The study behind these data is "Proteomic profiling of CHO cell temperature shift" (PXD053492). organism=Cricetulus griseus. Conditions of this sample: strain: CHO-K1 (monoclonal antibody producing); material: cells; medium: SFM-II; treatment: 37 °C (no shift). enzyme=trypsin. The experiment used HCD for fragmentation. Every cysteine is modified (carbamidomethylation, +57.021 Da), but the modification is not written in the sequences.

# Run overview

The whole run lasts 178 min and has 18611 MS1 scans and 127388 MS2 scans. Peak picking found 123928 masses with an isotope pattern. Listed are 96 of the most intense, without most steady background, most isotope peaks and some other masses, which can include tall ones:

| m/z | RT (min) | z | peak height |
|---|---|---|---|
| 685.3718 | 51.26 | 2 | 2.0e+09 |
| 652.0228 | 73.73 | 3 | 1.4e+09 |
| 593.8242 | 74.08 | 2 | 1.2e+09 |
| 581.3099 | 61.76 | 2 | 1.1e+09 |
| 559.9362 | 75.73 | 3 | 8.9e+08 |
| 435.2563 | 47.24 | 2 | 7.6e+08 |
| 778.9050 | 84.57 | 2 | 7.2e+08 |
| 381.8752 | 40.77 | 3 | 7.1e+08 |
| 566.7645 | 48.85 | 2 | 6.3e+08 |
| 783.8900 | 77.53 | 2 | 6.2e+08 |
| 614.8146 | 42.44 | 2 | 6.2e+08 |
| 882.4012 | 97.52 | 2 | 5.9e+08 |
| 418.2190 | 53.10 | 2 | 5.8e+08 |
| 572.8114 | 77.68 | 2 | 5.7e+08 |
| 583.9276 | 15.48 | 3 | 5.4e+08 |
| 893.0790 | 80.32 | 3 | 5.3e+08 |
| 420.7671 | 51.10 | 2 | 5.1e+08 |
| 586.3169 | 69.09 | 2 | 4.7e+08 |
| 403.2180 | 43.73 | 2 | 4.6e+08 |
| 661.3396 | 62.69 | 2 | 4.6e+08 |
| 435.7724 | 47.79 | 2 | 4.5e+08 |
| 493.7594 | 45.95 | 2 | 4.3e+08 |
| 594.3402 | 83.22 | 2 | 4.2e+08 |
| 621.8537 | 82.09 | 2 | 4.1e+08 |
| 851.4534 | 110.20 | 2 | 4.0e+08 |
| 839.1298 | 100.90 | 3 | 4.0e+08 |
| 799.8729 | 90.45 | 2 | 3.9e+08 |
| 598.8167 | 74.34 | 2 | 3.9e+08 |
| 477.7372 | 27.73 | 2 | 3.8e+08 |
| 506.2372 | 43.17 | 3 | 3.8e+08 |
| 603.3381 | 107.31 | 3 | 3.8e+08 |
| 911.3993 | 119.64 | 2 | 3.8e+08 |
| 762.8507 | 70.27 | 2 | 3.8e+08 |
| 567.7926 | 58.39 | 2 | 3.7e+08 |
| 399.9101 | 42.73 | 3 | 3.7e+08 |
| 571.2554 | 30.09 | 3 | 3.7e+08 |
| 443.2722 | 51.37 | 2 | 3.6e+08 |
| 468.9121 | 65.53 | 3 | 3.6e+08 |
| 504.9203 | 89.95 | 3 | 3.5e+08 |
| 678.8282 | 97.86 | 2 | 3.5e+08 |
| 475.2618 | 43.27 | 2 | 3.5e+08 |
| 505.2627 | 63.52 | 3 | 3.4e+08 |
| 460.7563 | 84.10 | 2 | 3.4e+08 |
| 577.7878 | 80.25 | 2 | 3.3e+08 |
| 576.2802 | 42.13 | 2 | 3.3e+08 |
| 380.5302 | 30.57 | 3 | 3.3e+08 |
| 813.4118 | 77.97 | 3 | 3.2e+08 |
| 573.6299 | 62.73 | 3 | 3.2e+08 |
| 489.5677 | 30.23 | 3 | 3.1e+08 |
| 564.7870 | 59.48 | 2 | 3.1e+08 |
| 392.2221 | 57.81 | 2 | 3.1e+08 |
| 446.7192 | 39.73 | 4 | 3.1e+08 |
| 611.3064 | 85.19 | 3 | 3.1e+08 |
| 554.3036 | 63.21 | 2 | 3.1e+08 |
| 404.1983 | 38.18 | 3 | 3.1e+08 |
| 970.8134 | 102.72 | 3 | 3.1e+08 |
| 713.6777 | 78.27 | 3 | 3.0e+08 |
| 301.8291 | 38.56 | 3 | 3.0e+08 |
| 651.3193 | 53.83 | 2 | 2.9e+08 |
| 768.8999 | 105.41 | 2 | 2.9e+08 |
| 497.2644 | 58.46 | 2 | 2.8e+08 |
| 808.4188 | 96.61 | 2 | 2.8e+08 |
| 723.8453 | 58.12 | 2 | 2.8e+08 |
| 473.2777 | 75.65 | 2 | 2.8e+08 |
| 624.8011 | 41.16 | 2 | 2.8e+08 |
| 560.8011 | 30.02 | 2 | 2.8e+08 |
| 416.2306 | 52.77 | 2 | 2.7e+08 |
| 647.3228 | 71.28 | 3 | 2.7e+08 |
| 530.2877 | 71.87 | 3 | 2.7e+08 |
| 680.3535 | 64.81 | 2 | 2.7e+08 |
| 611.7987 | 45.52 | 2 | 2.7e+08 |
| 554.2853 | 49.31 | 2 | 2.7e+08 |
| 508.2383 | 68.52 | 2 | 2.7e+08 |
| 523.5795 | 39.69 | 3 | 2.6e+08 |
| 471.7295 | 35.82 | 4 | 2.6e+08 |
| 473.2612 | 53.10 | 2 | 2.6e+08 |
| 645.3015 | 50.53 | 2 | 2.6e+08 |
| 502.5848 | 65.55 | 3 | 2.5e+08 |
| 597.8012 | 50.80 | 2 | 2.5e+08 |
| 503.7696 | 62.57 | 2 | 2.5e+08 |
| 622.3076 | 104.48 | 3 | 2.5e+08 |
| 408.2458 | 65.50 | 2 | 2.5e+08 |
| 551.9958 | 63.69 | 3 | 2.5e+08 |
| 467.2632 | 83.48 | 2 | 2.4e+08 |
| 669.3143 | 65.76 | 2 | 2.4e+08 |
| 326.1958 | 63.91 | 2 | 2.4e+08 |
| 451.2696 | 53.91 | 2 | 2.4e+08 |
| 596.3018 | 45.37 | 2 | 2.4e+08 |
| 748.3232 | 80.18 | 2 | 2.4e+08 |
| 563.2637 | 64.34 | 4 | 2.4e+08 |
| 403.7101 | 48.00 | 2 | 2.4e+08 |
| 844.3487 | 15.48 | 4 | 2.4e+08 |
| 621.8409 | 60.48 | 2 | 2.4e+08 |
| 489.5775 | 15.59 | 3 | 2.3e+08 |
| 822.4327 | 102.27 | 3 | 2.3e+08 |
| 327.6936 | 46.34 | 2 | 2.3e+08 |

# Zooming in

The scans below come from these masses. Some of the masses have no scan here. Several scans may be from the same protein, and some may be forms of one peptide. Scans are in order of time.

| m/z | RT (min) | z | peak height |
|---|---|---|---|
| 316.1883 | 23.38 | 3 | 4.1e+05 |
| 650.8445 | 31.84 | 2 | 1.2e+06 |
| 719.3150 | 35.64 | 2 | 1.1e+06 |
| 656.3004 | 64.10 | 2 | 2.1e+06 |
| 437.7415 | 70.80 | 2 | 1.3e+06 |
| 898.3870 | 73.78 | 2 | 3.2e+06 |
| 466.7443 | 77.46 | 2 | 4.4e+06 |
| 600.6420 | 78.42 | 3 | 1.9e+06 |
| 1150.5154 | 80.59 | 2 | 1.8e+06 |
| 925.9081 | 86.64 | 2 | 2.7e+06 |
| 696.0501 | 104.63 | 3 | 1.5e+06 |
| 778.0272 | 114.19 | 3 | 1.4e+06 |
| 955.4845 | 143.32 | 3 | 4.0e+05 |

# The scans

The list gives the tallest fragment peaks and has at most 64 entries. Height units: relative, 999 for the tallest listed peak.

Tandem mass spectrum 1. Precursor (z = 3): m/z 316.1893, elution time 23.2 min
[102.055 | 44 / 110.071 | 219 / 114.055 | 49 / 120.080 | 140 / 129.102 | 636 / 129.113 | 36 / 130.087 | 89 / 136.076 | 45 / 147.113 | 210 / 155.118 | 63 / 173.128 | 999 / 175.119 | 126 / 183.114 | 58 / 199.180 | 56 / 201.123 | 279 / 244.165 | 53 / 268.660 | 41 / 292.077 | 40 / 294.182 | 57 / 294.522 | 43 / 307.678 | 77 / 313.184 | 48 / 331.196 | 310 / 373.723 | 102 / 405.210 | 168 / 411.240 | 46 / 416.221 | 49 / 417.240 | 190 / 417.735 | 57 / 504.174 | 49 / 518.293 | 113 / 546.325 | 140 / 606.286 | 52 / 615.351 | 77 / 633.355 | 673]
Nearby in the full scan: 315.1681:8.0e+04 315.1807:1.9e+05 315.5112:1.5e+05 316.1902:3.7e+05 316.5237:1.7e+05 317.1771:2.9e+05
Likeliest peptide: LSLSSKPSK, probability 0.99
Source protein: Replication factor C subunit 1 (Rfc1, A0A9J7F3Q5)
Peak annotations:
| m/z | ion |
|---|---|
| 173.128 | a2 |
| 633.355 | y6 |
| 129.102 | y1-H2O |
| 331.196 | y3 |
| 201.123 | b2 |
| 147.113 | y1 |
| 417.240 | y8^2+ |
| 546.325 | y5 |
| 373.723 | y7^2+ |
| 130.087 | y1-NH3 |
| 615.351 | y6-H2O |
| 183.114 | b2-H2O |
| 313.184 | y3-H2O |

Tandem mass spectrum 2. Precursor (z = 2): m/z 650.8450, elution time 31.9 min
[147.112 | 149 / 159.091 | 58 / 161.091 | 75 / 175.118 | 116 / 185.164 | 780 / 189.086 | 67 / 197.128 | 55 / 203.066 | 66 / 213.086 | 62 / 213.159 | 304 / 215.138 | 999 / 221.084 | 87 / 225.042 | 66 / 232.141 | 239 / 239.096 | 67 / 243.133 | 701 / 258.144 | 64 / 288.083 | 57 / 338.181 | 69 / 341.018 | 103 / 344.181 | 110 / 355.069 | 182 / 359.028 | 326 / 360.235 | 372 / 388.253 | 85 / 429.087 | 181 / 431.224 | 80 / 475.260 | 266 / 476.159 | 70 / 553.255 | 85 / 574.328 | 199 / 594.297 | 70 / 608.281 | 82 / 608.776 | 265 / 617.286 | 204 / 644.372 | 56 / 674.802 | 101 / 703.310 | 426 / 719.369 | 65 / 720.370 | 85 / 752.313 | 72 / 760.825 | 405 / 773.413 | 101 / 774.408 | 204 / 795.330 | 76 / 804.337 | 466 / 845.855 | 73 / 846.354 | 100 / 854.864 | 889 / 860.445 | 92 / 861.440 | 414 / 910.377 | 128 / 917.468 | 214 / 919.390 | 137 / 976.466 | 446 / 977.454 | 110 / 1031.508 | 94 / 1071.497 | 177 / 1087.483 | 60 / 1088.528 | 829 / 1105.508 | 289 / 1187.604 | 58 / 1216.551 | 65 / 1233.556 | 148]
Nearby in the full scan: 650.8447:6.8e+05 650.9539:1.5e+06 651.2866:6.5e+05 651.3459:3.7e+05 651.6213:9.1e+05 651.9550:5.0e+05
Likeliest peptide: IVGNGSEQQLQK, probability 0.99
Source protein: Rab GTPase-activating protein 1 (Rabgap1, A0A8C2LMG0)
Peak annotations:
| m/z | ion |
|---|---|
| 1088.528 | y10 |
| 185.164 | a2 |
| 213.159 | b2 |
| 917.468 | y8 |
| 1071.497 | y10-NH3 |
| 147.112 | y1 |
| 773.413 | y6 |
| 1031.508 | y9 |
| 860.445 | y7 |
| 388.253 | y3 |
| 594.297 | y11^2+ |
| 258.144 | y2-NH3 |
| 1187.604 | y11 |
| 644.372 | y5 |
Likely also present: LETSDGDQEDSAEVDKGR (3+), giving y1 175.118, y2 232.141, b2 243.133, b3 344.181, y3 360.235, y4 475.260, y5 574.328, y7 774.408, y8 861.440, y9 976.466, y10 1105.508

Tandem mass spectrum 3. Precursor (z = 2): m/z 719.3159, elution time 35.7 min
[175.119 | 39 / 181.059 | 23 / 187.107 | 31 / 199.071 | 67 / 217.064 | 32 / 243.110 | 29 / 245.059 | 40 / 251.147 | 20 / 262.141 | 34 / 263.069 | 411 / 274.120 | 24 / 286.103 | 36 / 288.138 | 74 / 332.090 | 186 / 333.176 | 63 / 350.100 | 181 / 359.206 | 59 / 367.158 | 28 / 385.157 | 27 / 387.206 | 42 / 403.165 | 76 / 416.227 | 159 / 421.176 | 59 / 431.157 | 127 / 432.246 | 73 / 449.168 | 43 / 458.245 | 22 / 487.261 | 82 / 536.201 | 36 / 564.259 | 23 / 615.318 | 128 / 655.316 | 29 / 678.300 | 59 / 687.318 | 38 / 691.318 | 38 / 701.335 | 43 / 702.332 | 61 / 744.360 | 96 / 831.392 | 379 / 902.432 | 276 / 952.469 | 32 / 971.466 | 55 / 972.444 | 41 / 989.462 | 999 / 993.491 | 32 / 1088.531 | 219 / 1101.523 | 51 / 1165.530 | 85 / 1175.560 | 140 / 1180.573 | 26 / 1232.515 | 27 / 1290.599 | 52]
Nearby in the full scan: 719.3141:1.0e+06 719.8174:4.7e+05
Likeliest peptide: M(+15.99)DSVSASEQAGPSR, probability 0.99
Source protein: 17S U2 SnRNP complex component HTATSF1 (Htatsf1, A0A9J7K1F7)
Peak annotations:
| m/z | ion |
|---|---|
| 989.462 | y10 |
| 263.069 | b2 |
| 831.392 | y8 |
| 902.432 | y9 |
| 1088.531 | y11 |
| 332.090 | b3-H2O |
| 350.100 | b3 |
| 416.227 | y4 |
| 1175.560 | y12 |
| 615.318 | y6 |
| 431.157 | b4-H2O |
| 744.360 | y7 |
| 487.261 | y5 |
| 199.071 | b2-CH4SO |
| 359.206 | y3 |
| 421.176 | a4 |
| 1290.599 | y13 |
| 449.168 | b4 |
| 972.444 | y10-NH3 |
| 245.059 | b2-H2O |
| 175.119 | y1 |
| 687.318 | precursor-CH4SO^2+ |
| 536.201 | b5 |
| 286.103 | b3-CH4SO |
| 187.107 | internal-SV |

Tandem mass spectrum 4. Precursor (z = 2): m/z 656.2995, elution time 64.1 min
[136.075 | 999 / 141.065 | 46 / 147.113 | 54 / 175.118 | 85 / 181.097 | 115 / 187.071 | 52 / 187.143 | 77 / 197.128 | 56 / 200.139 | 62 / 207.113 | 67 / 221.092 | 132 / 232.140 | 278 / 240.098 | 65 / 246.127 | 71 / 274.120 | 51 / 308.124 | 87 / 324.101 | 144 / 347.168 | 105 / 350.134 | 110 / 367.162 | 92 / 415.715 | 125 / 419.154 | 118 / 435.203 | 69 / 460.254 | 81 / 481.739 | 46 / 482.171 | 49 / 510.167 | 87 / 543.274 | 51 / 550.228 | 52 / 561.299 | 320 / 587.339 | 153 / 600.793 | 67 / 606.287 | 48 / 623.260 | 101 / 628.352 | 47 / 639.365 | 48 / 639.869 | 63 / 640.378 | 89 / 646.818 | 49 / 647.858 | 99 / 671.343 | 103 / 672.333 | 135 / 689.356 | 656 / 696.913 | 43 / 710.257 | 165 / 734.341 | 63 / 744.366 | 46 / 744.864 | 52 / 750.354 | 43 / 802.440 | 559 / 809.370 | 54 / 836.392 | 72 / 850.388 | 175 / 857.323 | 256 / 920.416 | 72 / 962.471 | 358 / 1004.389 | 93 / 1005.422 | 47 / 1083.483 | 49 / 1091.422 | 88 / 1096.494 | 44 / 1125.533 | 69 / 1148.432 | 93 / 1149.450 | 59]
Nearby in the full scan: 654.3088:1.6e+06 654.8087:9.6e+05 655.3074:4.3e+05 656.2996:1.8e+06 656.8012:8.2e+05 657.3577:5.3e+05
Likeliest peptide: ADYCIQTLDGR, probability 0.99
Source protein: 17S U2 SnRNP complex component HTATSF1 (Htatsf1, A0A9J7K1F7)
Peak annotations:
| m/z | ion |
|---|---|
| 136.075 | Imm-Y |
| 689.356 | y6 |
| 802.440 | y7 |
| 962.471 | y8 |
| 561.299 | y5 |
| 232.140 | y2 |
| 324.101 | internal-YC |
| 672.333 | y6-NH3 |
| 350.134 | b3 |
| 347.168 | y3 |
| 671.343 | y6-H2O |
| 510.167 | b4 |
| 175.118 | y1 |
| 460.254 | y4 |
| 246.127 | internal-CI-CO |
| 1125.533 | y9 |
| 187.071 | b2 |
| 274.120 | internal-CI |
| 482.171 | a4 |
| 481.739 | y8^2+ |

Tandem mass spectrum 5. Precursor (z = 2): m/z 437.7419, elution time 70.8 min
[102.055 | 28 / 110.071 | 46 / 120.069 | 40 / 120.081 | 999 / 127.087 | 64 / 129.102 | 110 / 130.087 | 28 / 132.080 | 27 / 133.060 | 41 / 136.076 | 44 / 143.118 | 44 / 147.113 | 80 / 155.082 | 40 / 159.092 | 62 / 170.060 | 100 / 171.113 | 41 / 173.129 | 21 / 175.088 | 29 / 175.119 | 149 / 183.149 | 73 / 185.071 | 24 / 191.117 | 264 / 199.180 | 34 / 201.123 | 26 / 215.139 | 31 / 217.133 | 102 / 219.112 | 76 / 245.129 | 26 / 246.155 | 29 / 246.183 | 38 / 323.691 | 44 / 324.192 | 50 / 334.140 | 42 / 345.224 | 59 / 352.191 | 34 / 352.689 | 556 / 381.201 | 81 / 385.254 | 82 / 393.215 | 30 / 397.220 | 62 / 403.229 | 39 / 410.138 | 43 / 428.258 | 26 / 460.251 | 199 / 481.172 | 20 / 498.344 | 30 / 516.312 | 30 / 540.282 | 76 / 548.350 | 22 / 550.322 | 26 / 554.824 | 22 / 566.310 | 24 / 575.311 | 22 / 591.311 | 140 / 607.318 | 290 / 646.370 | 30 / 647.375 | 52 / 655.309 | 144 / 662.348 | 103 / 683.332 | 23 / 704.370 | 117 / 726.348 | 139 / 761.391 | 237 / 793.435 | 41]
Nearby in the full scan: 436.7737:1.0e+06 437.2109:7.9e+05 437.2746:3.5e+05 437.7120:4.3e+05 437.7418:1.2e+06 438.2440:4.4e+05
Likeliest peptide: LGPFDVAR, probability 0.99
Source protein: Replication factor C subunit 1 (Rfc1, A0A9J7F3Q5)
Peak annotations:
| m/z | ion |
|---|---|
| 120.081 | Imm-F |
| 352.689 | y6^2+ |
| 607.318 | y5 |
| 761.391 | y7 |
| 460.251 | y4 |
| 175.119 | y1 |
| 704.370 | y6 |
| 217.133 | internal-PF-CO |
| 381.201 | y7^2+ |
| 127.087 | internal-GP-CO |
| 397.220 | b4-H2O |
| 345.224 | y3 |
| 143.118 | a2 |
| 171.113 | b2 |
| 155.082 | internal-GP |
| 246.155 | y2 |
| 245.129 | internal-PF |
Likely also present: FADFM(+15.99)VK (2+), giving y1 147.113, b2 219.112, y2 246.183, b3 334.140, y3 393.215, y4 540.282, y5 655.309, y6 726.348

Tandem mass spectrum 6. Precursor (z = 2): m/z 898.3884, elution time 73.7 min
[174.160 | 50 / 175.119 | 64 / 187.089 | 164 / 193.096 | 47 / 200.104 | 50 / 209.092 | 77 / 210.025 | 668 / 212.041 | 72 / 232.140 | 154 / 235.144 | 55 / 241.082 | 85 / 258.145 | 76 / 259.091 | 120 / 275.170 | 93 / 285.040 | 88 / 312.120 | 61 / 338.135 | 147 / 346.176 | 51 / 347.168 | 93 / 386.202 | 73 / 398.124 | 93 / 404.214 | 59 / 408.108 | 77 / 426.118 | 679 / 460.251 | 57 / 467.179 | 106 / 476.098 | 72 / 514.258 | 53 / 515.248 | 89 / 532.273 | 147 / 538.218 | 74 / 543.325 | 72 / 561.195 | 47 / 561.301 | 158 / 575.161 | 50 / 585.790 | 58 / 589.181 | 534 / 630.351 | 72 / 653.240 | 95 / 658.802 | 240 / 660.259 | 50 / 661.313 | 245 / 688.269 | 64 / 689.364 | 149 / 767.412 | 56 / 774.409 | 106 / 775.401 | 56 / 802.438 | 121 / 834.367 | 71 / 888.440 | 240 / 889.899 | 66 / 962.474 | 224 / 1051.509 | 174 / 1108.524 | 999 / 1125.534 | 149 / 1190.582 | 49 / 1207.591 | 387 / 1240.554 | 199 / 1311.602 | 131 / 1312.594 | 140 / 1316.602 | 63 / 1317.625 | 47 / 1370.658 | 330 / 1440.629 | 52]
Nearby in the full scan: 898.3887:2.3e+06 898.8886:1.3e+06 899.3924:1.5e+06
Against scan 4, the neutral mass is about 484.18 Da heavier. Shared peaks include scan 4's y2, y3, y4, y5, y6, y7, y8 and y9.
Likeliest peptide: EPEEADYCIQTLDGR, probability 0.99
Source protein: 17S U2 SnRNP complex component HTATSF1 (Htatsf1, A0A9J7K1F7)
Peak annotations:
| m/z | ion |
|---|---|
| 1108.524 | y9-NH3 |
| 962.474 | y8 |
| 1240.554 | y10 |
| 561.301 | y5 |
| 232.140 | y2 |
| 689.364 | y6 |
| 1125.534 | y9 |
| 338.135 | b3-H2O |
| 1312.594 | y11 isotope |
| 1311.602 | y11 |
| 802.438 | y7 |
| 467.179 | b4-H2O |
| 653.240 | b6-H2O |
| 347.168 | y3 |
| 209.092 | b2-H2O |
| 538.218 | b5-H2O |
| 175.119 | y1 |
| 460.251 | y4 |
| 1440.629 | y12 |

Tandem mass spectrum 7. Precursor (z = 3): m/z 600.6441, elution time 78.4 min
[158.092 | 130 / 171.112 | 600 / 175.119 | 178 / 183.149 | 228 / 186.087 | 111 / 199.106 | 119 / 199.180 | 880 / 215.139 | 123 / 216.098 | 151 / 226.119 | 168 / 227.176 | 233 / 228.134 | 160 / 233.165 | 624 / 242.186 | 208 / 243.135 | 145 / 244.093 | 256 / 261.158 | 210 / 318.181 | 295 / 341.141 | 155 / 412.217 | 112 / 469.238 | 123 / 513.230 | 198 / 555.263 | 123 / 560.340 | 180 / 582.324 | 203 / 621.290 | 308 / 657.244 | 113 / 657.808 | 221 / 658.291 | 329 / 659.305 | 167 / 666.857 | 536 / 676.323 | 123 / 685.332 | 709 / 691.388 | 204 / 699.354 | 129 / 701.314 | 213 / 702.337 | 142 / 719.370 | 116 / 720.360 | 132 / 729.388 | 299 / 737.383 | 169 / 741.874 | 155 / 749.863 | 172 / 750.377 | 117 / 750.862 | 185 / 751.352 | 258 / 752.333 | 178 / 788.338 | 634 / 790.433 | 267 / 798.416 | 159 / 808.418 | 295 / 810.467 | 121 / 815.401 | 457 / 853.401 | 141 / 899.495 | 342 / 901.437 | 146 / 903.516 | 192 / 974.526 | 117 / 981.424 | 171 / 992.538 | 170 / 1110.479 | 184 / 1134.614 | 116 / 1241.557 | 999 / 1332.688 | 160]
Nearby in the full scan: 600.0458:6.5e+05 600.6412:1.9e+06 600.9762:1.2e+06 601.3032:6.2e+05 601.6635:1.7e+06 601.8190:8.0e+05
Likeliest peptide: GIFIKPGADLSTSHDEL, probability 0.99
Source protein: Stromal cell-derived factor 2-like 1 (Sdf2l1, A0A8C2MYW4)
Peak annotations:
| m/z | ion |
|---|---|
| 1241.557 | y12 |
| 685.332 | y13^2+ |
| 788.338 | y7 |
| 171.112 | b2 |
| 815.401 | y15^2+ |
| 899.495 | b9 |
| 621.290 | y12^2+ |
| 318.181 | b3 |
| 244.093 | internal-GAD |
| 701.314 | y6 |
| 513.230 | y4 |
| 226.119 | internal-PGA |
| 741.874 | y14^2+ |
| 901.437 | y8 |
| 243.135 | y2-H2O |
| 676.323 | y13-H2O^2+ |

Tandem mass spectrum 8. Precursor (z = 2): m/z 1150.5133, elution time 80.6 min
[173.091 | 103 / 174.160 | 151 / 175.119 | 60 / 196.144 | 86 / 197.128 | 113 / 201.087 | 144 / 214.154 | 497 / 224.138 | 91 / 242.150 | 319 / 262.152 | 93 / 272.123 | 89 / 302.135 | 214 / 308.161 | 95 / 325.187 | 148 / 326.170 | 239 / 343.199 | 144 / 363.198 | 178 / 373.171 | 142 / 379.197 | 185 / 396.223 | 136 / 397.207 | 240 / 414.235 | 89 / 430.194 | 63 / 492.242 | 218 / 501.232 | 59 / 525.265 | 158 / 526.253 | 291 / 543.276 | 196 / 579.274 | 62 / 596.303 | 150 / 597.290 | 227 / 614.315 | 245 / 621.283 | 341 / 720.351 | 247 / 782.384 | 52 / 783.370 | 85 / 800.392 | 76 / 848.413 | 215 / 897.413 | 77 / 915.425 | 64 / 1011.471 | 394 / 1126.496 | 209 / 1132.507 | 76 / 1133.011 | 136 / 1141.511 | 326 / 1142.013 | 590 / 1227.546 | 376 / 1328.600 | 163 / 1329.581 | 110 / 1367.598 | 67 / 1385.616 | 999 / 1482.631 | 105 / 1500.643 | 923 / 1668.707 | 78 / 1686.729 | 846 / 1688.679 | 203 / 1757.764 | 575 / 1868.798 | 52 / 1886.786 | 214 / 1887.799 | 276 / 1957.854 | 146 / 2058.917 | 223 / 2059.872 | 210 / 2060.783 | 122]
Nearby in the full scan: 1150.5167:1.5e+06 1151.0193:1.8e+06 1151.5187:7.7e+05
Likeliest peptide: QITAEAWDGTTDYQVEETSR, probability 0.99
Source protein: 17S U2 SnRNP complex component HTATSF1 (Htatsf1, A0A9J7K1F7)
Peak annotations:
| m/z | ion |
|---|---|
| 1385.616 | y12 |
| 1500.643 | y13 |
| 1686.729 | y14 |
| 1142.013 | precursor-NH3^2+ |
| 1757.764 | y15 |
| 214.154 | a2 |
| 1011.471 | y8 |
| 1227.546 | y10 |
| 621.283 | y5 |
| 1141.511 | precursor-H2O^2+ |
| 242.150 | b2 |
| 526.253 | b5-NH3 |
| 1887.799 | y16 isotope |
| 720.351 | y6 |
| 614.315 | b6 |
| 397.207 | b4-NH3 |
| 326.170 | b3-NH3 |
| 597.290 | b6-NH3 |
| 492.242 | y4 |
| 848.413 | y7 |
| 302.135 | internal-TAE |
| 1886.786 | y16 |
| 1126.496 | y9 |
| 543.276 | b5 |
| 363.198 | y3 |
| 1328.600 | y11 |
| 525.265 | b5-H2O |
| 596.303 | b6-H2O |
| 325.187 | b3-H2O |
| 1957.854 | y17 |
| 201.087 | internal-AE |
| 343.199 | b3 |
| 373.171 | internal-TAEA |
| 396.223 | b4-H2O |
| 1482.631 | y13-H2O |
| 173.091 | internal-TA |
| 262.152 | y2 |
| 224.138 | b2-H2O |
| 272.123 | internal-AEA |
| 414.235 | b4 |
| 783.370 | b7-NH3 |
| 1668.707 | y14-H2O |
| 897.413 | b8-H2O |
| 800.392 | b7 |
| 1367.598 | y12-H2O |
| 915.425 | b8 |
| 175.119 | y1 |
| 782.384 | b7-H2O |
| 1868.798 | y16-H2O |

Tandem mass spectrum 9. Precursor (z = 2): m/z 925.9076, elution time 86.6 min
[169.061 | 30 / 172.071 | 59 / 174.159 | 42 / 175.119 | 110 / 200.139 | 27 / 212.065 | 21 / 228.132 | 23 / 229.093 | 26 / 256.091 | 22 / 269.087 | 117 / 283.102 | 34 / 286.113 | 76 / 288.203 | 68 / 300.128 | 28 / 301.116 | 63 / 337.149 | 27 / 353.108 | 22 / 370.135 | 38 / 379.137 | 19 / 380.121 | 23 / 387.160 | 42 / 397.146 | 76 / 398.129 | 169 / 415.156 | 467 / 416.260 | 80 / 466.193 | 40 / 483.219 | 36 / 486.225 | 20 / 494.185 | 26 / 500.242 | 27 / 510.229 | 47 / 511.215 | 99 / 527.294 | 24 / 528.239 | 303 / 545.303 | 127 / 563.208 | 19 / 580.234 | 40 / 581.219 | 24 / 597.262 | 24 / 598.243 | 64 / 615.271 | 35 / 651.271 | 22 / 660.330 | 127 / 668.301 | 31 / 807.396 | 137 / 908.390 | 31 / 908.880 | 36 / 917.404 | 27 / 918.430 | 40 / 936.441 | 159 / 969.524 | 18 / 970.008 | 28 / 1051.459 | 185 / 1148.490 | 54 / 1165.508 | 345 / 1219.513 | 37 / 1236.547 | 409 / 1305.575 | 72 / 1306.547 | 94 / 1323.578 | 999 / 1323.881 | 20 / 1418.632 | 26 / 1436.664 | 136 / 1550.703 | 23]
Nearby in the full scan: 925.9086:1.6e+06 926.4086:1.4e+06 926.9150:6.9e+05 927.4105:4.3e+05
Likeliest peptide: (+42.01)-SGNNLSANDEFDEQLR, probability 0.99
Source protein: 17S U2 SnRNP complex component HTATSF1 (Htatsf1, A0A9J7K1F7)
Peak annotations:
| m/z | ion |
|---|---|
| 1323.578 | y11 |
| 415.156 | b4 |
| 1236.547 | y10 |
| 1165.508 | y9 |
| 528.239 | b5 |
| 1051.459 | y8 |
| 398.129 | b4-NH3 |
| 936.441 | y7 |
| 807.396 | y6 |
| 1436.664 | y12 |
| 660.330 | y5 |
| 545.303 | y4 |
| 175.119 | y1 |
| 511.215 | b5-NH3 |
| 1306.547 | y11-NH3 |
| 416.260 | y3 |
| 286.113 | internal-GNN |
| 397.146 | b4-H2O |
| 1305.575 | y11-H2O |
| 288.203 | y2 |
| 598.243 | b6-NH3 |
| 301.116 | b3 |
| 172.071 | internal-GN |
| 1148.490 | y9-NH3 |
| 510.229 | b5-H2O |
| 387.160 | a4 |
| 918.430 | y7-H2O |
| 1219.513 | y10-NH3 |
| 615.271 | b6 |
| 283.102 | b3-H2O |
| 668.301 | b7-H2O |
| 169.061 | b2-H2O |
| 500.242 | a5 |
| 917.404 | precursor-NH3^2+ |
| 200.139 | internal-NL-CO |
| 229.093 | internal-NN |
| 597.262 | b6-H2O |
| 527.294 | y4-H2O |
| 228.132 | internal-NL |
| 1550.703 | y13 |

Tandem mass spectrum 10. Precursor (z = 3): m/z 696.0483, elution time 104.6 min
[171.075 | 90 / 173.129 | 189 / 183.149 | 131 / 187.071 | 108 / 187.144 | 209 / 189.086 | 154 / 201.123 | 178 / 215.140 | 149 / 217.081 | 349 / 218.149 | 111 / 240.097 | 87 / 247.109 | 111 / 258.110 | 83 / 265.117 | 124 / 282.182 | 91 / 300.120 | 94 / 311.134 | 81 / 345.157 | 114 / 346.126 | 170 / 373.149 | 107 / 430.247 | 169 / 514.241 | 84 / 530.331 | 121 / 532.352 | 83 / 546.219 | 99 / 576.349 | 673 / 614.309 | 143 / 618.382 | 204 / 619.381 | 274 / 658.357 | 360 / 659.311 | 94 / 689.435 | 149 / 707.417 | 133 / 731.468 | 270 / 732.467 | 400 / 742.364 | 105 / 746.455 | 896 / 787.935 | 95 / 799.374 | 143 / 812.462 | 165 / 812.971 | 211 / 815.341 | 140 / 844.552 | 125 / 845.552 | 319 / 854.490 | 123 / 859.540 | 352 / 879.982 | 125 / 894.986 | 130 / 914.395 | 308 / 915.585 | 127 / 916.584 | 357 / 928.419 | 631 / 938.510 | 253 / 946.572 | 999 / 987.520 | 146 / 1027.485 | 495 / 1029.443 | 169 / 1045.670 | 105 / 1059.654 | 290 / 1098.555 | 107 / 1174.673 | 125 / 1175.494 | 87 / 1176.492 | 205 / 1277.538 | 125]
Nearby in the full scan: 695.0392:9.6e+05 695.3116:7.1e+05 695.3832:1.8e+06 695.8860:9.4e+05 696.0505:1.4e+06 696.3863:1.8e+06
Likeliest peptide: unassigned

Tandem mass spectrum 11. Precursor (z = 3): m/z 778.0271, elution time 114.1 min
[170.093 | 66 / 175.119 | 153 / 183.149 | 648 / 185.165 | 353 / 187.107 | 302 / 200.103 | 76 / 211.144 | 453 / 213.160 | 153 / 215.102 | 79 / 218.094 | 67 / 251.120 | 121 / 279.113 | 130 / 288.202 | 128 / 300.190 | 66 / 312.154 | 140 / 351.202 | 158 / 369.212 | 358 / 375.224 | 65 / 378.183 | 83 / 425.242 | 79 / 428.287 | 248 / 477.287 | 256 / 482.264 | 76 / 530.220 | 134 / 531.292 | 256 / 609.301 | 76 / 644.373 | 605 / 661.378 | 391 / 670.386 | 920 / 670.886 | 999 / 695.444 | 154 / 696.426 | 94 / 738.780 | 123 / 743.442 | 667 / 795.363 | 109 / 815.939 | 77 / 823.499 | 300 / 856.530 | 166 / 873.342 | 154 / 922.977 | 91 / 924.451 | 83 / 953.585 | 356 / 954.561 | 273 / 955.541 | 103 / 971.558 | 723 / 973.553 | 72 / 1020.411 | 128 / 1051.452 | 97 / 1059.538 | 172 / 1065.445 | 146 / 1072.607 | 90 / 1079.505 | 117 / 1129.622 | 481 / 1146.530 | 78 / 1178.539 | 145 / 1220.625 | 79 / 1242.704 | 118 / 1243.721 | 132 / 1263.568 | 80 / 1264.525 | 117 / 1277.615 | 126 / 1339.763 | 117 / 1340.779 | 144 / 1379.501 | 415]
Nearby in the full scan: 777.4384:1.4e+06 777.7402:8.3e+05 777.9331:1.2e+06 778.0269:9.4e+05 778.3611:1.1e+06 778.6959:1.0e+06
Likeliest peptide: NMFHPMDFEDDPLVLNEIR, probability 0.99
Source protein: 17S U2 SnRNP complex component HTATSF1 (Htatsf1, A0A9J7K1F7)
Peak annotations:
| m/z | ion |
|---|---|
| 743.442 | y6 |
| 644.373 | y5 |
| 1379.501 | b11 |
| 953.585 | y8 |
| 477.287 | y8^2+ |
| 531.292 | y4 |
| 856.530 | y7 |
| 873.342 | b7 |
| 175.119 | y1 |
| 530.220 | b4 |
| 288.202 | y2 |
| 1020.411 | b8 |
| 738.780 | b12^2+ |
| 1079.505 | b18^2+ |
| 218.094 | a2 |
Likely also present: DVPLGTPLCIIVEK (2+), giving b2 215.102, b3 312.154, y3 375.224, b4 425.242, b5 482.264, y8 971.558, y9 1072.607, y12 1339.763

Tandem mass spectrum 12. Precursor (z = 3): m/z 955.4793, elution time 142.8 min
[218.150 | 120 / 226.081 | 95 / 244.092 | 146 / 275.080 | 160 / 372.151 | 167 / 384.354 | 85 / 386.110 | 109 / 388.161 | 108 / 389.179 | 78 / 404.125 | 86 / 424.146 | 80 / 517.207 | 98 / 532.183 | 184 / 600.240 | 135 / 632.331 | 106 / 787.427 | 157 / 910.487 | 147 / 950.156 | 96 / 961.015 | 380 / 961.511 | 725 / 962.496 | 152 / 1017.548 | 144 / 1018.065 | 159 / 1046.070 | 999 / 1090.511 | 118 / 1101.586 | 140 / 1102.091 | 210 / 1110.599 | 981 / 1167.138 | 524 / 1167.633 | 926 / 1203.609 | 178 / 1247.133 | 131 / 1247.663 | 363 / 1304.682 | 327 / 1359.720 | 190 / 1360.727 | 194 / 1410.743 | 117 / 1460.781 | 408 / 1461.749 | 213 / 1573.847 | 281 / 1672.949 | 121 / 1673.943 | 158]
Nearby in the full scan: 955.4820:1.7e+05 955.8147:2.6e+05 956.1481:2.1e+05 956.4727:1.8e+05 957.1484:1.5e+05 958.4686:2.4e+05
Likeliest peptide: GAENCLEGLTFVITGVLESIEREEAK, probability 0.99
Source protein: Replication factor C subunit 1 (Rfc1, A0A9J7F3Q5)
Peak annotations:
| m/z | ion |
|---|---|
| 1046.070 | y19^2+ |
| 1110.599 | y20^2+ |
| 1167.633 | y21^2+ isotope |
| 961.511 | y8 |
| 1167.138 | y21^2+ |
| 1460.781 | y13 |
| 961.015 | y17^2+ |
| 1573.847 | y14 |
| 1102.091 | y20-NH3^2+ |
| 1360.727 | y12 isotope |
| 1359.720 | y12 |
| 532.183 | b5 |
| 1203.609 | y10 |
| 372.151 | b4 |
| 275.080 | internal-NC |
| 787.427 | y14^2+ |
| 910.487 | y16^2+ |
| 244.092 | internal-EN |
| 1017.548 | y18^2+ |
| 1101.586 | y20-H2O^2+ |
| 1247.133 | y22^2+ |
| 218.150 | y2 |
| 386.110 | internal-ENC-H2O |
| 632.331 | y5 |
| 517.207 | internal-ENCL |
| 226.081 | internal-EN-H2O |
| 404.125 | internal-ENC |

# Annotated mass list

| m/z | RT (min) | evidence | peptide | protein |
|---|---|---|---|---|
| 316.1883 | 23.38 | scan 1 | LSLSSKPSK | Rfc1 |
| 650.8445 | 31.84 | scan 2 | IVGNGSEQQLQK | Rabgap1 |
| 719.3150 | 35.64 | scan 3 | M(+15.99)DSVSASEQAGPSR | Htatsf1 |
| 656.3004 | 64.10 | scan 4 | ADYCIQTLDGR | Htatsf1 |
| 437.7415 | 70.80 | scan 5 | LGPFDVAR | Rfc1 |
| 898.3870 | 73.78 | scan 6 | EPEEADYCIQTLDGR | Htatsf1 |
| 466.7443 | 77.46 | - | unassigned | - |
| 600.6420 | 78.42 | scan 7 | GIFIKPGADLSTSHDEL | Sdf2l1 |
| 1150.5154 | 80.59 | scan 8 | QITAEAWDGTTDYQVEETSR | Htatsf1 |
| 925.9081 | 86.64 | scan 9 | (+42.01)-SGNNLSANDEFDEQLR | Htatsf1 |
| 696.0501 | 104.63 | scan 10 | unassigned | - |
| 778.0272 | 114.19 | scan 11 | NMFHPMDFEDDPLVLNEIR | Htatsf1 |
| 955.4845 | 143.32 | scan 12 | GAENCLEGLTFVITGVLESIEREEAK | Rfc1 |

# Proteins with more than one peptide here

- Scans 1, 5 and 12: 3 peptides of Replication factor C subunit 1 (Rfc1, A0A9J7F3Q5). These scans cover residues 102-110, 413-438 and 855-862 of its 1157 residues.
- Scans 3, 4, 6, 8, 9 and 11: 6 peptides of 17S U2 SnRNP complex component HTATSF1 (Htatsf1, A0A9J7K1F7). These scans cover residues 2-17, 271-289, 322-336, 342-361 and 386-399 of its 788 residues.